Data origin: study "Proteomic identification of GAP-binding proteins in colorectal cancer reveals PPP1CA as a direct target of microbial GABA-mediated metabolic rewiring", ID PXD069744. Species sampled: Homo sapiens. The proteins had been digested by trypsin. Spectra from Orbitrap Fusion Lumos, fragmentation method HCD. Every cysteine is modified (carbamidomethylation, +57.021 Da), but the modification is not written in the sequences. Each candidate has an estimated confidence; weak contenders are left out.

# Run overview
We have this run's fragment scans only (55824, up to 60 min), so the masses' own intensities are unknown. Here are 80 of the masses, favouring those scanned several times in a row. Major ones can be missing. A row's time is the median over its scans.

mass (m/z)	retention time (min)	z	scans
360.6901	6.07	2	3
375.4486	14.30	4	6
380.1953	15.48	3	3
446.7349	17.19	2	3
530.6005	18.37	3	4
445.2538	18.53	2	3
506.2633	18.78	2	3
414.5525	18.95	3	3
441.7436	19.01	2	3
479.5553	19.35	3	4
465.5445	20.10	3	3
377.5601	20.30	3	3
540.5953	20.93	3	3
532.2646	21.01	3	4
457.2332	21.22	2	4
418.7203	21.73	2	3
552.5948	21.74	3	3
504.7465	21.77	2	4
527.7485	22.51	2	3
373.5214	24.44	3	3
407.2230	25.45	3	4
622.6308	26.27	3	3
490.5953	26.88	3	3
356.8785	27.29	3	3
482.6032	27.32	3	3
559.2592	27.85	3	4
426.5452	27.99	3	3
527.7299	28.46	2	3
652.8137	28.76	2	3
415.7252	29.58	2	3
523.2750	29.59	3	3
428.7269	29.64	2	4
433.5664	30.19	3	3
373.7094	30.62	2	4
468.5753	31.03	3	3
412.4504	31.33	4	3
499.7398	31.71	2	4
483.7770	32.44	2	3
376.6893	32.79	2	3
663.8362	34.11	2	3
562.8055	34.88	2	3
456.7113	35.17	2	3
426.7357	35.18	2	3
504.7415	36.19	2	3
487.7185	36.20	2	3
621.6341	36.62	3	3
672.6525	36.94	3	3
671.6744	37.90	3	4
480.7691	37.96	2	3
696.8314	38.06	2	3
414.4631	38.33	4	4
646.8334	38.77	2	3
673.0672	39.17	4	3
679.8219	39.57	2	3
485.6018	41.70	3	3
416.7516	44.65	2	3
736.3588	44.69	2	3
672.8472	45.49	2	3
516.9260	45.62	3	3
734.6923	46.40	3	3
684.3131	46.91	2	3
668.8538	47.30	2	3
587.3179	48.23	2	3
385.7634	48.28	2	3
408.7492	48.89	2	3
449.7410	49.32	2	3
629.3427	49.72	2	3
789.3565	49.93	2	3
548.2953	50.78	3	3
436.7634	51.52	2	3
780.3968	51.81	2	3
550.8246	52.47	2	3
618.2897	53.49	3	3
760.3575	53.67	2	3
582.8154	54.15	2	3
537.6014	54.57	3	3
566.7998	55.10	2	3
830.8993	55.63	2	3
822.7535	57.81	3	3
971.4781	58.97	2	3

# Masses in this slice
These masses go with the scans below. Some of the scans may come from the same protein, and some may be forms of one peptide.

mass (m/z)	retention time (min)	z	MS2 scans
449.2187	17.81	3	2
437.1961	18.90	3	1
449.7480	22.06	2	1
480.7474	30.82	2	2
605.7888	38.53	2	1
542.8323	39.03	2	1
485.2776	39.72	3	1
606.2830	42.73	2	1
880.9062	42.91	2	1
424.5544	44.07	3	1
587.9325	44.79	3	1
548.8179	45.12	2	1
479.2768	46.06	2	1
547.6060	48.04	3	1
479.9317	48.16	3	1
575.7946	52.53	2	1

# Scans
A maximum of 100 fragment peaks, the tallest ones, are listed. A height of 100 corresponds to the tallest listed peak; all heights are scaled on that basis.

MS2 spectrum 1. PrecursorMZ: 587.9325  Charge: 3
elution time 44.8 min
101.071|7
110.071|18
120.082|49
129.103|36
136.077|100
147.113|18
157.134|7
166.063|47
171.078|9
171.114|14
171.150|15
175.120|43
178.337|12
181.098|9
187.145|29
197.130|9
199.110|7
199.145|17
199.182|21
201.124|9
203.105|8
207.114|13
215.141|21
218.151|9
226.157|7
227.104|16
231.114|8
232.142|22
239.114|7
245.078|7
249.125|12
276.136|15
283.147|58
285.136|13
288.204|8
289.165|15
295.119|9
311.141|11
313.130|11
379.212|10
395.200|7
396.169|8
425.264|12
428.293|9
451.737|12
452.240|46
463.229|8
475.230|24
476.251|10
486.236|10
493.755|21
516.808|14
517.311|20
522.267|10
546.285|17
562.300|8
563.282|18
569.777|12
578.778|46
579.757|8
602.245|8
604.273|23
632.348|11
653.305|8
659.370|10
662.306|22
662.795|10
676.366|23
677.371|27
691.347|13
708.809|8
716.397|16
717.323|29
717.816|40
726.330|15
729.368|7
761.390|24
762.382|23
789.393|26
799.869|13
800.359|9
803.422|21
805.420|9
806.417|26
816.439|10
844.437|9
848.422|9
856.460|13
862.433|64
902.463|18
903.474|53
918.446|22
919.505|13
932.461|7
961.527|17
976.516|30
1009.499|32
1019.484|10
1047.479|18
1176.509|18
Suggested sequence: YFQFQ(deam)EEGKEGENR
Confidence: probable, 95%
Source protein: Actin-related protein 2/3 complex subunit 2 (ARPC2, O15144)
Peak labels: imm Y = 136.077, a2 = 283.147, imm F = 120.082, y1 = 175.120, y12-NH3++ = 717.816, y12-H2O++ = 717.323, y7 = 789.393, y4 = 475.230, y5 = 604.273, y8 = 918.446, y11++ = 662.306, y9 = 1047.479, y12++ = 726.330, y2 = 289.165, y13++ = 799.869, b2 = 311.141, b9++ = 579.757, y7++ = 395.200, imm Q = 101.071

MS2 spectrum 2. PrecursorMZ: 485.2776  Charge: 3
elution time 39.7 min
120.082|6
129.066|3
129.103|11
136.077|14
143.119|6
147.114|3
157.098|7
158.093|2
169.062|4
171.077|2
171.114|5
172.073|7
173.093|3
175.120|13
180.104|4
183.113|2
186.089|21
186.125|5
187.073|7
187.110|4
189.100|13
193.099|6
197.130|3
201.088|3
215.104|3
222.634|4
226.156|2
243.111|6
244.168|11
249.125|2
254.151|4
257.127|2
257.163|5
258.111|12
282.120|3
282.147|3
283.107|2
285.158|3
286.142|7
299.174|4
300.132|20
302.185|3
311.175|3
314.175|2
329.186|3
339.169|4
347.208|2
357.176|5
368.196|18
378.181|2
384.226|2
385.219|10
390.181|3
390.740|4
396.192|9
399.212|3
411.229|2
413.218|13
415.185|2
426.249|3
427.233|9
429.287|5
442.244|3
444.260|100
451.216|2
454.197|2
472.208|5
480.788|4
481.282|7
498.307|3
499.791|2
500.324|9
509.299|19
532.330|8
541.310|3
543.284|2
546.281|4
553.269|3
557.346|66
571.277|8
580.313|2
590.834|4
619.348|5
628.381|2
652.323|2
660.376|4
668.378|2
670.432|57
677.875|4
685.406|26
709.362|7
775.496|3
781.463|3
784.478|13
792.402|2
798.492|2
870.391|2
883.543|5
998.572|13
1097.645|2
Suggested sequence: VGQ(deam)AVDVVGQAGKPK
Confidence: probable, 95%
Source protein: 26S proteasome non-ATPase regulatory subunit 2 (PSMD2, Q13200)
Peak labels: y7 = 685.406, y8 = 784.478, y10 = 998.572, a2 = 129.103, y2 = 244.168, y5 = 500.324, b6 = 571.277, b3 = 286.142, b2 = 157.098, b4 = 357.176, y4 = 429.287, y9 = 883.543, b4-H2O = 339.169, y14++ = 677.875, y1 = 147.114, a4 = 329.186, b6-H2O = 553.269, y2-H2O = 226.156, y7-NH3 = 668.378, a6 = 543.284, y8-NH3++ = 384.226, y6 = 628.381, y10++ = 499.791, y11 = 1097.645

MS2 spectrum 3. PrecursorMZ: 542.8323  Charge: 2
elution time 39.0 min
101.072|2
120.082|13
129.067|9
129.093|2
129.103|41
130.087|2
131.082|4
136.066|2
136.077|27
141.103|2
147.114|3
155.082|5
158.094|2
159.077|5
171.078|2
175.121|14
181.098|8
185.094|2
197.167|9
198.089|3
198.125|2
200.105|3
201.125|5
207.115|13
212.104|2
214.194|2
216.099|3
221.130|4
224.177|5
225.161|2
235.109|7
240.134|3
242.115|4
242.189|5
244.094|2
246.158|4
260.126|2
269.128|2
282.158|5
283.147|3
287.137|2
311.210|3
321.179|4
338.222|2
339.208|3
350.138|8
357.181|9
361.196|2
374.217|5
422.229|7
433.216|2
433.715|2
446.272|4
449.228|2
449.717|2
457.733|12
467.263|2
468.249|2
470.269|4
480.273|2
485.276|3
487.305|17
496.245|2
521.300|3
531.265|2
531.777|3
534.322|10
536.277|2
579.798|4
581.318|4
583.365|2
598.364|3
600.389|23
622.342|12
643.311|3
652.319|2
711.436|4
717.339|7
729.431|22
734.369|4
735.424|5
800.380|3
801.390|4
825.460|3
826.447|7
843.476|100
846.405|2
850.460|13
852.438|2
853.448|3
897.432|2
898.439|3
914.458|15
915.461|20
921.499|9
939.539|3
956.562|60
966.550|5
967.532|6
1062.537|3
Suggested sequence: KLNEILQAR
Confidence: confident, 99%
Source protein: Eukaryotic translation initiation factor 3 subunit C-like protein (EIF3CL, B5ME19) (or a close relative)
Peak labels: y7 = 843.476, y8 = 956.562, y5 = 600.389, y6 = 729.431, y4 = 487.305, y1 = 175.121, precursor-NH3++ = 534.322, int LNE = 357.181, y7-NH3 = 826.447, y3 = 374.217, b2-H2O = 224.177, b2 = 242.189, int LNEI = 470.269, y2 = 246.158, int QA = 200.105, b5 = 598.364, b4 = 485.276, y7-H2O = 825.460, b3-NH3 = 339.208, y8-NH3 = 939.539, int NE-CO = 216.099, b2-NH3 = 225.161, b3-H2O = 338.222, b4-NH3 = 468.249, int NE = 244.094, b4-H2O = 467.263, a2 = 214.194, y5-NH3 = 583.365, y1-NH3 = 158.094, imm Q = 101.072
Likely co-fragmented peptide: YADITVTSSK, charge 2, m/z 542.78; its peaks: y1 = 147.114, b2 = 235.109, y3 = 321.179, b3 = 350.138, y4 = 422.229, y5 = 521.300, y6 = 622.342, y8 = 850.460, y9 = 921.499

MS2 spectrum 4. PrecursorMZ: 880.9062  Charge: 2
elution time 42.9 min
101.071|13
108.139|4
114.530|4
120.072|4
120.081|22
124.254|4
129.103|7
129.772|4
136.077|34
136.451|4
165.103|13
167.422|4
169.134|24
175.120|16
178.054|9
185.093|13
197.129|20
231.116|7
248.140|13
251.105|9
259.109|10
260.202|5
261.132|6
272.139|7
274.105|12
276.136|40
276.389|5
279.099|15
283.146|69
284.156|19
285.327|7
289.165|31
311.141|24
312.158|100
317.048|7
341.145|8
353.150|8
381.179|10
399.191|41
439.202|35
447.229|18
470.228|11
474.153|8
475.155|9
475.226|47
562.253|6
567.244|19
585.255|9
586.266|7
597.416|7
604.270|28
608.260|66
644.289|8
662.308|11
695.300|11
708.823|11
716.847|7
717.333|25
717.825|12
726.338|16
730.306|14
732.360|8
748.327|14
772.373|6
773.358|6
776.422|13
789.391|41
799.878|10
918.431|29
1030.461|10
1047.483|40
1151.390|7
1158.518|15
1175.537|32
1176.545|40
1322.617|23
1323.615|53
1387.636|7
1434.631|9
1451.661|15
Against scan 1, this peptide measures about 0.98 Da lighter. Recurring here: that scan's b2, y1, y2, y4, y5, y7, y8 and y9.
Suggested sequence: YFQFQEEGKEGENR
Confidence: confident, 99%
Source protein: Actin-related protein 2/3 complex subunit 2 (ARPC2, O15144)
Peak labels: a2 = 283.146, y4 = 475.226, y7 = 789.391, y9 = 1047.483, y10 M+1 = 1176.545, b3 = 439.202, imm Y = 136.077, y10 = 1175.537, y2 = 289.165, y8 = 918.431, y5 = 604.270, y12-NH3++ = 717.333, b2 = 311.141, y11 = 1322.617, imm F = 120.081, y1 = 175.120, y10-NH3 = 1158.518, imm Q = 101.071, y9-NH3 = 1030.461, y6 = 732.360, b4 = 586.266, y2-NH3 = 272.139, y7-NH3 = 772.373

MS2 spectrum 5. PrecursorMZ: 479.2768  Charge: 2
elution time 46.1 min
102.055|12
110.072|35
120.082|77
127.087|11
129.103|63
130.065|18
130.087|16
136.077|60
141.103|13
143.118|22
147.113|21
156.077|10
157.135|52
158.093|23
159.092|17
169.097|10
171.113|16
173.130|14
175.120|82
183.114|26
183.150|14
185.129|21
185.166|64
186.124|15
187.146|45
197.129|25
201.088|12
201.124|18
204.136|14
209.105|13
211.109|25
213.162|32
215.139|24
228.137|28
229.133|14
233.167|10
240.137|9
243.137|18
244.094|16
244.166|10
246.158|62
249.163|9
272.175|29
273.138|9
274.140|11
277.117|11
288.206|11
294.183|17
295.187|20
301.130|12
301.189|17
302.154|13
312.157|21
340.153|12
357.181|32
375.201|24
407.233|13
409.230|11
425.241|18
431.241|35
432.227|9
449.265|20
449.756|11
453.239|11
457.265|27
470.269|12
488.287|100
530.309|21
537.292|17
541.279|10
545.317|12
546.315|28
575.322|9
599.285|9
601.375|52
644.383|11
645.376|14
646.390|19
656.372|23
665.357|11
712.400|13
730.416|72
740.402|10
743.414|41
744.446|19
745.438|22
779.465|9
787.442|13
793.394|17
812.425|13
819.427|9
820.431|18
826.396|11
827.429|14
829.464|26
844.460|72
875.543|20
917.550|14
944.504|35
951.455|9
Suggested sequence: LNEILQ(deam)AR
Confidence: confident, 99%
Source protein: Eukaryotic translation initiation factor 3 subunit C-like protein (EIF3CL, B5ME19) (or a close relative)
Peak labels: y4 = 488.287, y1 = 175.120, y7 = 844.460, y6 = 730.416, y2 = 246.158, y5 = 601.375, b3 = 357.181, b2 = 228.137, b2-NH3 = 211.109, y3 = 375.201, y1-NH3 = 158.093, y5++ = 301.189, y2-NH3 = 229.133, y7-NH3 = 827.429, b6 = 712.400, b4 = 470.269, b3-NH3 = 340.153, imm E = 102.055, b4-NH3 = 453.239

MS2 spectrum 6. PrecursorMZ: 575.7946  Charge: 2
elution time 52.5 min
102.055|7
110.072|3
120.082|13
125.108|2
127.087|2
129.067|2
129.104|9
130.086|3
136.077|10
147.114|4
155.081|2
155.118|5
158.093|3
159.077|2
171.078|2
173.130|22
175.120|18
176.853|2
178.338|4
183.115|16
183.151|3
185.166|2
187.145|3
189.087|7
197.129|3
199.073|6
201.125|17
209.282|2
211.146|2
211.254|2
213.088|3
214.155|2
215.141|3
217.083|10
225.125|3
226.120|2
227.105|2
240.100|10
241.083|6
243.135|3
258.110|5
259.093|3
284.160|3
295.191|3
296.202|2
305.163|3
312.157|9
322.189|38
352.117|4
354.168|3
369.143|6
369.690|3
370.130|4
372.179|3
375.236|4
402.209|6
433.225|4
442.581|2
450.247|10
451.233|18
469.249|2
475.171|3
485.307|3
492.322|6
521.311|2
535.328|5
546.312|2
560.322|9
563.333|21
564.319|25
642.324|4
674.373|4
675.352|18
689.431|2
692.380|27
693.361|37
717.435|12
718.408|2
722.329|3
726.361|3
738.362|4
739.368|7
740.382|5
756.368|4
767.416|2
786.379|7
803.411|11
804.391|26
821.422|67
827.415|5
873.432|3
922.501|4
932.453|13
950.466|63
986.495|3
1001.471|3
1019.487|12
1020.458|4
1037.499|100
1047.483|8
Suggested sequence: LSEQELQ(deam)FR
Confidence: likely, 80%
Other candidates: LSEQ(deam)ELQFR (unlikely, 20%)
Source protein: MICOS complex subunit MIC60 (IMMT, Q16891)
Peak labels (best match): y8 = 1037.499, y6 = 821.422, y7 = 950.466, y2 = 322.189, y5 = 693.361, y6-NH3 = 804.391, y4 = 564.319, a2 = 173.130, y1 = 175.120, y5-H2O = 675.352, y3 = 451.233, b2 = 201.125, b2-H2O = 183.115, imm F = 120.082, y7-H2O = 932.453, y8-H2O = 1019.487, y6-H2O = 803.411, int EQ-H2O = 240.100, int SE = 217.083, b3-H2O = 312.157, int SE-CO = 189.087, imm E = 102.055, int SE-H2O = 199.073, y6-H2O++ = 402.209, int EQ = 258.110, y3-H2O = 433.225, int EL-H2O = 225.125, int ELQ(deam)-H2O = 354.168, y2-NH3 = 305.163, int EL = 243.135, y1-NH3 = 158.093, int ELQ(deam) = 372.179, int EL-CO = 215.141, y4-H2O = 546.312

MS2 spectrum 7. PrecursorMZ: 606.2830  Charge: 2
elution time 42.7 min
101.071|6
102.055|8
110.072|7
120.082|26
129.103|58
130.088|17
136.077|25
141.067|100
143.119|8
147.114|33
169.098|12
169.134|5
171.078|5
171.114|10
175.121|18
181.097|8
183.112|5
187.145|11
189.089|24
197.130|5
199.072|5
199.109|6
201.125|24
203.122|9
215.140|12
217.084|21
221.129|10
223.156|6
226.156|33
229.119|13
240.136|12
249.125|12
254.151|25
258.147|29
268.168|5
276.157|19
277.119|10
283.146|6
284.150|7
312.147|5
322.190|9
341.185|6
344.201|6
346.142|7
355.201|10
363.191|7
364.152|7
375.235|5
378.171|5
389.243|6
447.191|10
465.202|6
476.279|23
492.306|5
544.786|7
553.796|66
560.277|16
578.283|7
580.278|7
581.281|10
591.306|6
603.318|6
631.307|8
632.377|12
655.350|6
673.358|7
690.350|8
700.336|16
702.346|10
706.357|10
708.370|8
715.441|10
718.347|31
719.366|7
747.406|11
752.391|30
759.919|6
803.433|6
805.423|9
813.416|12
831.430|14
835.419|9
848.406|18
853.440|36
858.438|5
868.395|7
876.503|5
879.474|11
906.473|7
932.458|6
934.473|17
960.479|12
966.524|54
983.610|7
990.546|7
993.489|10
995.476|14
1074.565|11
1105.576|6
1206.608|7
Suggested sequence: SEFEQN(deam)LSEK
Confidence: probable, 95%
Source protein: MICOS complex subunit MIC60 (IMMT, Q16891)
Peak labels: y1-H2O = 129.103, y1 = 147.114, y2-H2O = 258.147, imm F = 120.082, a2 = 189.089, y4 = 476.279, b2 = 217.084, y2 = 276.157, y7 = 848.406, y1-NH3 = 130.088, y8 = 995.476, y6-NH3 = 702.346, imm E = 102.055, y3 = 363.191, b3 = 364.152, b3-H2O = 346.142, y6 = 719.366, y5 = 591.306, imm Q = 101.071, b2-H2O = 199.072

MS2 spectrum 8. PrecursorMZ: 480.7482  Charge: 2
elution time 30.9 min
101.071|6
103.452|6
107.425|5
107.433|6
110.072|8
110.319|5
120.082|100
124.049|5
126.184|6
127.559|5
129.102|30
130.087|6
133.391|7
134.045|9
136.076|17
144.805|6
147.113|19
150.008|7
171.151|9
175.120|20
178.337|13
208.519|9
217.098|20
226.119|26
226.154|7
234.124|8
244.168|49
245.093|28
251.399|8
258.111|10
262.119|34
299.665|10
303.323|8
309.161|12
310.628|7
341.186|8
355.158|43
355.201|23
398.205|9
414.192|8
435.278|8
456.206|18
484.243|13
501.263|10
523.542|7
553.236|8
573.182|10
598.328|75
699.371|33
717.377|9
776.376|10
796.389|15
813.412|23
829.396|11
Suggested sequence: FNTPQQ(deam)PK
Confidence: likely, 80%
Other candidates: FNTPQ(deam)QPK (unlikely, 15%)
Source protein: Obg-like ATPase 1 (OLA1, Q9NTK5)
Peak labels (best match): imm F = 120.082, y5 = 598.328, y2 = 244.168, b2 = 262.119, y6 = 699.371, y1-H2O = 129.102, b2-NH3 = 245.093, int PQ = 226.119, y7 = 813.412, y3-H2O = 355.201, y1 = 147.113, y7-NH3 = 796.389, y4-NH3 = 484.243, y4 = 501.263, y5++ = 299.665, int QQ(deam) = 258.111, y7-H2O++ = 398.205, a2 = 234.124, y6-H2O++ = 341.186, imm Q = 101.071, y1-NH3 = 130.087

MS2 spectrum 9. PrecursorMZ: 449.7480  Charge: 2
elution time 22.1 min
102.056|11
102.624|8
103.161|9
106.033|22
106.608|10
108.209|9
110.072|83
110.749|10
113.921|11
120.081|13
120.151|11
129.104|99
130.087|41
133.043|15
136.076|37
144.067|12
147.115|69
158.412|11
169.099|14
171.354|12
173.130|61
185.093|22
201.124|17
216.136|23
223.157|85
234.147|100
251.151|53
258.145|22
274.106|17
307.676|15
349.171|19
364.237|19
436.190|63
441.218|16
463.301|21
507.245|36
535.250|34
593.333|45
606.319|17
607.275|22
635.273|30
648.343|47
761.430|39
Suggested sequence: HLLVCEK
Confidence: confident, 99%
Source protein: Ribonuclease P protein subunit p40 (RPP40, O75818)
Peak labels: y1-H2O = 129.104, a2 = 223.157, imm H = 110.072, y1 = 147.115, y3 = 436.190, b2 = 251.151, y5 = 648.343, y1-NH3 = 130.087, y6 = 761.430, y4 = 535.250, y2-H2O = 258.145, b4 = 463.301, b3 = 364.237, imm C(cam) = 133.043, imm E = 102.056

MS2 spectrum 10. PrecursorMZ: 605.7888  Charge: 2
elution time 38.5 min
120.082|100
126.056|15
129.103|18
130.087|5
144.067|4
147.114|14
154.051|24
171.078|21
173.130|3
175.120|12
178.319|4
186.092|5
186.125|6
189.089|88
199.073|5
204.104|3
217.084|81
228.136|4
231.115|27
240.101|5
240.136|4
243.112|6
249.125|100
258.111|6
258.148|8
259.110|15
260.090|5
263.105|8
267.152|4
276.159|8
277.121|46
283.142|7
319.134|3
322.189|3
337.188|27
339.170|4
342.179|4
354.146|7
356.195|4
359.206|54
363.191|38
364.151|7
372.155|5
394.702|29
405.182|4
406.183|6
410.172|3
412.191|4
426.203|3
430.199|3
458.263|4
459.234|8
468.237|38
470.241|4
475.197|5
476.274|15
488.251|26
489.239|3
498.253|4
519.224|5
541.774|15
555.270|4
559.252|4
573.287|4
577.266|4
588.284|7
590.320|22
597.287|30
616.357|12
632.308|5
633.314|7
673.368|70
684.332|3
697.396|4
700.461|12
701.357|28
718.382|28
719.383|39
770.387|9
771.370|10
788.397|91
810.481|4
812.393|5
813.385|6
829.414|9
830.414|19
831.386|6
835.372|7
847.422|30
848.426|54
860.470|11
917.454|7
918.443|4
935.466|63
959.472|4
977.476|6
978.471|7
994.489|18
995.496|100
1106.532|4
Compared with scan 7, the neutral mass is about 0.99 Da lighter. Recurring here: that scan's b2, b3, y1, y2, y3 and y4. Shifted by that mass: scan 7's y5 to 590.320, y6 to 718.382, y7 to 847.422, y8 to 994.489.
Suggested sequence: SEFEQNLSEK
Confidence: confident, 99%
Source protein: MICOS complex subunit MIC60 (IMMT, Q16891)
Peak labels: imm F = 120.082, a2 = 189.089, b2 = 217.084, y3 = 363.191, y7 = 847.422, y6-NH3 = 701.357, y6 = 718.382, y5 = 590.320, y1-H2O = 129.103, y8 = 994.489, y4 = 476.274, y1 = 147.114, y7-H2O = 829.414, y2 = 276.159, y2-H2O = 258.148, y8-NH3 M+1 = 978.471, b3 = 364.151, int EQN-H2O = 354.146, y8-NH3 = 977.476, int EQN = 372.155, int FEQN = 519.224, b2-H2O = 199.073, y1-NH3 = 130.087, int FEQ = 405.182, y5-NH3 = 573.287, y4-H2O = 458.263, int QNL = 356.195, y8-NH3++ = 489.239

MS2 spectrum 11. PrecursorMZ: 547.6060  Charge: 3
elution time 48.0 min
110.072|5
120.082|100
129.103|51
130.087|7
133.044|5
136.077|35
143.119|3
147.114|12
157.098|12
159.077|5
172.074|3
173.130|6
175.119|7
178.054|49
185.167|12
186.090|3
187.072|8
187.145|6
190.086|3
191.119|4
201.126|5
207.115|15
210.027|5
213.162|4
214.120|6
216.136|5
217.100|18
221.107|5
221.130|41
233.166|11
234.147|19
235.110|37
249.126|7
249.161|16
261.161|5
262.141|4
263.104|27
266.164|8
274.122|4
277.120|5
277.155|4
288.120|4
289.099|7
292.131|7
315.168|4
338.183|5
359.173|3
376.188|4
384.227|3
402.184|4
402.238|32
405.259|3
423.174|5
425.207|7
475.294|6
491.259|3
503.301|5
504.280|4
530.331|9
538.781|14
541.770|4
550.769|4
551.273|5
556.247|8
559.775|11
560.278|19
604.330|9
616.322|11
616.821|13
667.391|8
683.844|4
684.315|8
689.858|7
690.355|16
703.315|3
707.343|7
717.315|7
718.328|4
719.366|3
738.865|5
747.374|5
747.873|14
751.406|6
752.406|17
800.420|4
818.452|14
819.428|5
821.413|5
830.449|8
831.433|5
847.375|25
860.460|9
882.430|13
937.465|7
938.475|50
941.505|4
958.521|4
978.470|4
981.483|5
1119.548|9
Suggested sequence: FDFLCQYHKPASK
Confidence: confident, 99%
Source protein: Obg-like ATPase 1 (OLA1, Q9NTK5)
Peak labels: imm F = 120.082, y1-H2O = 129.103, a2 = 235.110, imm Y = 136.077, y4 = 402.238, b2 = 263.104, y2 = 234.147, y10++ M+1 = 616.821, y1 = 147.114, y9++ = 559.775, y10++ = 616.322, y5 = 530.331, y6 = 667.391, y7 = 830.449, b8++ = 556.247, y1-NH3 = 130.087, y11++ = 689.858, y9-NH3++ = 551.273, y2-H2O = 216.136, y12-NH3++ = 738.865, imm C(cam) = 133.044, y12++ = 747.374, imm H = 110.072, y8 = 958.521, y9-H2O++ = 550.769, int LCQ = 402.184, y8-NH3 = 941.505, int DFL = 376.188, y4-H2O = 384.227

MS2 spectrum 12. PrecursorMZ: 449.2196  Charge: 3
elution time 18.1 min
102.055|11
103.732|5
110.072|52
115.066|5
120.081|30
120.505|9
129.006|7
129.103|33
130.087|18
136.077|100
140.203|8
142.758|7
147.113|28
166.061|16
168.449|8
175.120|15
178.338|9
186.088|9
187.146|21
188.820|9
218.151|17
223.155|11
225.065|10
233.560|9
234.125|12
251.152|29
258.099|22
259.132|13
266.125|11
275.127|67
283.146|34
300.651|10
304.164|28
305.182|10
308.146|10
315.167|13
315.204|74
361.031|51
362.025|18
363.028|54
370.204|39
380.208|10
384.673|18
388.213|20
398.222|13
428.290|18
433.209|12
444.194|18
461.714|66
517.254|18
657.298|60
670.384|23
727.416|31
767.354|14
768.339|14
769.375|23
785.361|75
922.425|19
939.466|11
Suggested sequence: YFLHQSHEER
Confidence: probable, 90%
Source protein: Ferritin heavy chain (FTH1, P02794)
Peak labels: imm Y = 136.077, y6 = 785.361, y7++ = 461.714, y5 = 657.298, imm H = 110.072, a2 = 283.146, imm F = 120.081, y2 = 304.164, y7 = 922.425, y6-NH3++ = 384.673, y1 = 175.120, y6-NH3 = 768.339, y6-H2O = 767.354, int FLH = 398.222, y3 = 433.209, imm E = 102.055, y7+++ = 308.146
Likely co-fragmented peptide: HHIETGGGQLPAK, charge 3, m/z 448.91; its peaks: y1 = 147.113, y2 = 218.151, b2 = 275.127, y3 = 315.204, b3 = 388.213, y4 = 428.290, b4 = 517.254, y8 = 727.416

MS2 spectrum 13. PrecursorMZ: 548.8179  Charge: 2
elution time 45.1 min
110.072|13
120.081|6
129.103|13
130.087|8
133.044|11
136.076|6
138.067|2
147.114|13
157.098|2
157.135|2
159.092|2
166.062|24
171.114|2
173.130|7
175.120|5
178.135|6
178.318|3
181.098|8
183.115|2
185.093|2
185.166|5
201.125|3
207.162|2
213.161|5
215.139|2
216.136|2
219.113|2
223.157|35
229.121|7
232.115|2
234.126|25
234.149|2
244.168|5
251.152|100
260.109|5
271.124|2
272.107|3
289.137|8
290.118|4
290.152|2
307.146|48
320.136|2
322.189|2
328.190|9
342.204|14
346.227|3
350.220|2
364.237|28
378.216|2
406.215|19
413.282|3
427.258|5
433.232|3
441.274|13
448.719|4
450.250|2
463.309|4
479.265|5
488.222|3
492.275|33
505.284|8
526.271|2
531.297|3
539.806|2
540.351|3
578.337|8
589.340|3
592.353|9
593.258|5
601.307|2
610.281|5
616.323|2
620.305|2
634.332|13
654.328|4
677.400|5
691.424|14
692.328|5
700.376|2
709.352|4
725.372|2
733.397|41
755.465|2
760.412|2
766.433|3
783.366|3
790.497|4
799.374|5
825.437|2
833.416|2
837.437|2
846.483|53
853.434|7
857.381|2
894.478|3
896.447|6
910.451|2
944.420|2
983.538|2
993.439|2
Suggested sequence: LHIVQ(deam)VVCK
Confidence: confident, 99%
Source protein: Chloride intracellular channel protein 1 (CLIC1, O00299)
Peak labels: b2 = 251.152, y7 = 846.483, y2 = 307.146, y6 = 733.397, a2 = 223.157, y8++ = 492.275, b3 = 364.237, y3 = 406.215, int IVQ(deam) = 342.204, b6 = 691.424, y1-H2O = 129.103, y1 = 147.114, y5 = 634.332, imm H = 110.072, int IVQ(deam)V = 441.274, imm C(cam) = 133.044, b5 = 592.353, int VQ(deam)V = 328.190, y1-NH3 = 130.087, y4 = 505.284, y2-H2O = 289.137, int VQ(deam) = 229.121, int IV = 213.161, int IV-CO = 185.166, int VQ(deam)VV = 427.258, int HIVQ(deam) = 479.265, int VC = 260.109, y2-NH3 = 290.118, b4 = 463.309, int VQ(deam)-CO = 201.125, int Q(deam)VVC = 488.222, b3-H2O = 346.227, y8 = 983.538, int HIV = 350.220, int VC-CO = 232.115

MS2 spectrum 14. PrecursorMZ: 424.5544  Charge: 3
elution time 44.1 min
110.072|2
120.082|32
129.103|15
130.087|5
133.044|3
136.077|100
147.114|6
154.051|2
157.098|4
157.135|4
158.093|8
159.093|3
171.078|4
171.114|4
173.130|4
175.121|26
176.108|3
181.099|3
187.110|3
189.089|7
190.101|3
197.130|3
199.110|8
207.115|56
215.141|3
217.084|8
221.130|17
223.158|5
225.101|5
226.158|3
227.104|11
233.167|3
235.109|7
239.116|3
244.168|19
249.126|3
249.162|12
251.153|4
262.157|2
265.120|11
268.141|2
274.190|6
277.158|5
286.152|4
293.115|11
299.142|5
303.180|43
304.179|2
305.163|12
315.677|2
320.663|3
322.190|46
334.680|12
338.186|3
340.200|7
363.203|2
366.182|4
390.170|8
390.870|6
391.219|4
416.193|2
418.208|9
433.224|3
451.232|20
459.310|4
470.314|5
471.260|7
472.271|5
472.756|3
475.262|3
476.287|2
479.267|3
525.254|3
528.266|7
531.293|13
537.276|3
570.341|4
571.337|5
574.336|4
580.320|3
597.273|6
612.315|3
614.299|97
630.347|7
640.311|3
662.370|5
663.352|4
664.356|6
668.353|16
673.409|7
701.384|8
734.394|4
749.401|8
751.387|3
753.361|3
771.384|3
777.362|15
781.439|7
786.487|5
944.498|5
Suggested sequence: TPEYLHIDQR
Confidence: confident, 99%
Source protein: GTP-binding protein 1 (GTPBP1, O00178)
Peak labels: imm Y = 136.077, y2 = 303.180, y1 = 175.121, y5 = 668.353, y4 = 531.293, y5++ = 334.680, y3 = 418.208, y1-NH3 = 158.093, b2 = 199.110, int PEY = 390.170, y6 = 781.439, y8-H2O++ = 528.266, y9+++ = 390.870, y7 = 944.498, y6++ = 391.219, int HID = 366.182, y2-NH3 = 286.152, a2 = 171.114, y8++ = 537.276, int PEYLH = 640.311, y7++ = 472.756, b2-H2O = 181.099, int LHID = 479.267, imm H = 110.072

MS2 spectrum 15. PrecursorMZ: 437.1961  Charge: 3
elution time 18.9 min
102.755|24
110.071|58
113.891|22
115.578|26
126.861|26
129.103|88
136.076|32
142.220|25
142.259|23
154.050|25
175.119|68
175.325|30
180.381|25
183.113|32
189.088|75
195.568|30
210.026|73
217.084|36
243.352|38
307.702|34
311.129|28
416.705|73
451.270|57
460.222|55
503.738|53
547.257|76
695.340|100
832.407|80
Suggested sequence: SESSSHEDYIR
Confidence: confident, 99%
Source protein: Biliverdin reductase A (BLVRA, P53004)
Peak labels: y5 = 695.340, y6 = 832.407, y9++ = 547.257, a2 = 189.088, y6++ = 416.705, y1 = 175.119, imm H = 110.071, y3 = 451.270, y7++ = 460.222, y8++ = 503.738, b2 = 217.084, imm Y = 136.076

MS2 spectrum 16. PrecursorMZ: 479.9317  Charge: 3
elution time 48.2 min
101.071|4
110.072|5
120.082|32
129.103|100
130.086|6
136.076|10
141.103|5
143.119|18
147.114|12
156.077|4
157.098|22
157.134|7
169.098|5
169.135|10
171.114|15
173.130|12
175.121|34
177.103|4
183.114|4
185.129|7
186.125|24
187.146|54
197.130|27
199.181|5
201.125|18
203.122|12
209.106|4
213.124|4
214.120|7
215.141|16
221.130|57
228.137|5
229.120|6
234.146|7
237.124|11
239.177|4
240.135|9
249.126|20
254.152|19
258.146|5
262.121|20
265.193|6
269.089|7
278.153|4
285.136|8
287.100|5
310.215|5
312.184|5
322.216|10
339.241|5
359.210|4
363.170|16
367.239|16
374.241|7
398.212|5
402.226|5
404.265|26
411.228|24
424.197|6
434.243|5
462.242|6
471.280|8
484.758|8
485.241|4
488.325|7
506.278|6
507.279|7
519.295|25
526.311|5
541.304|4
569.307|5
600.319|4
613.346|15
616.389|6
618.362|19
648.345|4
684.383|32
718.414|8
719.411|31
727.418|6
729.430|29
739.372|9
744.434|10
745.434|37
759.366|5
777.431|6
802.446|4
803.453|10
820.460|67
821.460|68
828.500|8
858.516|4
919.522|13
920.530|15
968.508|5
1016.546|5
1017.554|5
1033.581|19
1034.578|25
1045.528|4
Suggested sequence: GVTFNVTTVDTKR
Confidence: confident, 99%
Source protein: Chloride intracellular channel protein 1 (CLIC1, O00299)
Peak labels: a2 = 129.103, y7 M+1 = 821.460, y7 = 820.460, y1 = 175.121, imm F = 120.082, y6 = 719.411, y3 = 404.265, y4 = 519.295, b2 = 157.098, y5 = 618.362, y9 = 1033.581, int TFN = 363.170, y8 M+1 = 920.530, y8 = 919.522, b3-H2O = 240.135, int VTFN = 462.242, b3 = 258.146, y9-NH3 M+1 = 1017.554, y9-NH3 = 1016.546, b6-H2O = 600.319, y7-H2O = 802.446

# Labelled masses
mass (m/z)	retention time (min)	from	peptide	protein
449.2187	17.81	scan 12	YFLHQSHEER	FTH1
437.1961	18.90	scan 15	SESSSHEDYIR	BLVRA
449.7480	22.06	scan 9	HLLVCEK	RPP40
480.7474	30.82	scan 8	FNTPQQ(deam)PK (site uncertain)	OLA1
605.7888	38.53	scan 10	SEFEQNLSEK	IMMT
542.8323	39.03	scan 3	KLNEILQAR	EIF3CL (or a close relative)
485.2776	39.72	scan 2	VGQ(deam)AVDVVGQAGKPK	PSMD2
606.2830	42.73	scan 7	SEFEQN(deam)LSEK	IMMT
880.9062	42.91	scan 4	YFQFQEEGKEGENR	ARPC2
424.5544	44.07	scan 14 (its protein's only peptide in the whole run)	TPEYLHIDQR	GTPBP1 (rests on one peptide)
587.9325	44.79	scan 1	YFQFQ(deam)EEGKEGENR	ARPC2
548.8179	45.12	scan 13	LHIVQ(deam)VVCK	CLIC1
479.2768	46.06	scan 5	LNEILQ(deam)AR	EIF3CL (or a close relative)
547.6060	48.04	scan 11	FDFLCQYHKPASK	OLA1
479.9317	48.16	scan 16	GVTFNVTTVDTKR	CLIC1
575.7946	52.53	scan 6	LSEQELQ(deam)FR (site uncertain)	IMMT

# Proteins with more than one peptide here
- Scans 3 and 5: 2 peptides of Eukaryotic translation initiation factor 3 subunit C-like protein (EIF3CL, B5ME19). These scans cover residues 333-341 of its 914 residues. Each could also come from a close relative.
- Scans 6, 7 and 10: 2 peptides of MICOS complex subunit MIC60 (IMMT, Q16891). These scans cover residues 507-525 of its 758 residues.
- Scans 8 and 11: 2 peptides of Obg-like ATPase 1 (OLA1, Q9NTK5). These scans cover residues 71-83 and 387-394 of its 396 residues.
- Scans 13 and 16: 2 peptides of Chloride intracellular channel protein 1 (CLIC1, O00299). These scans cover residues 38-50 and 184-192 of its 241 residues.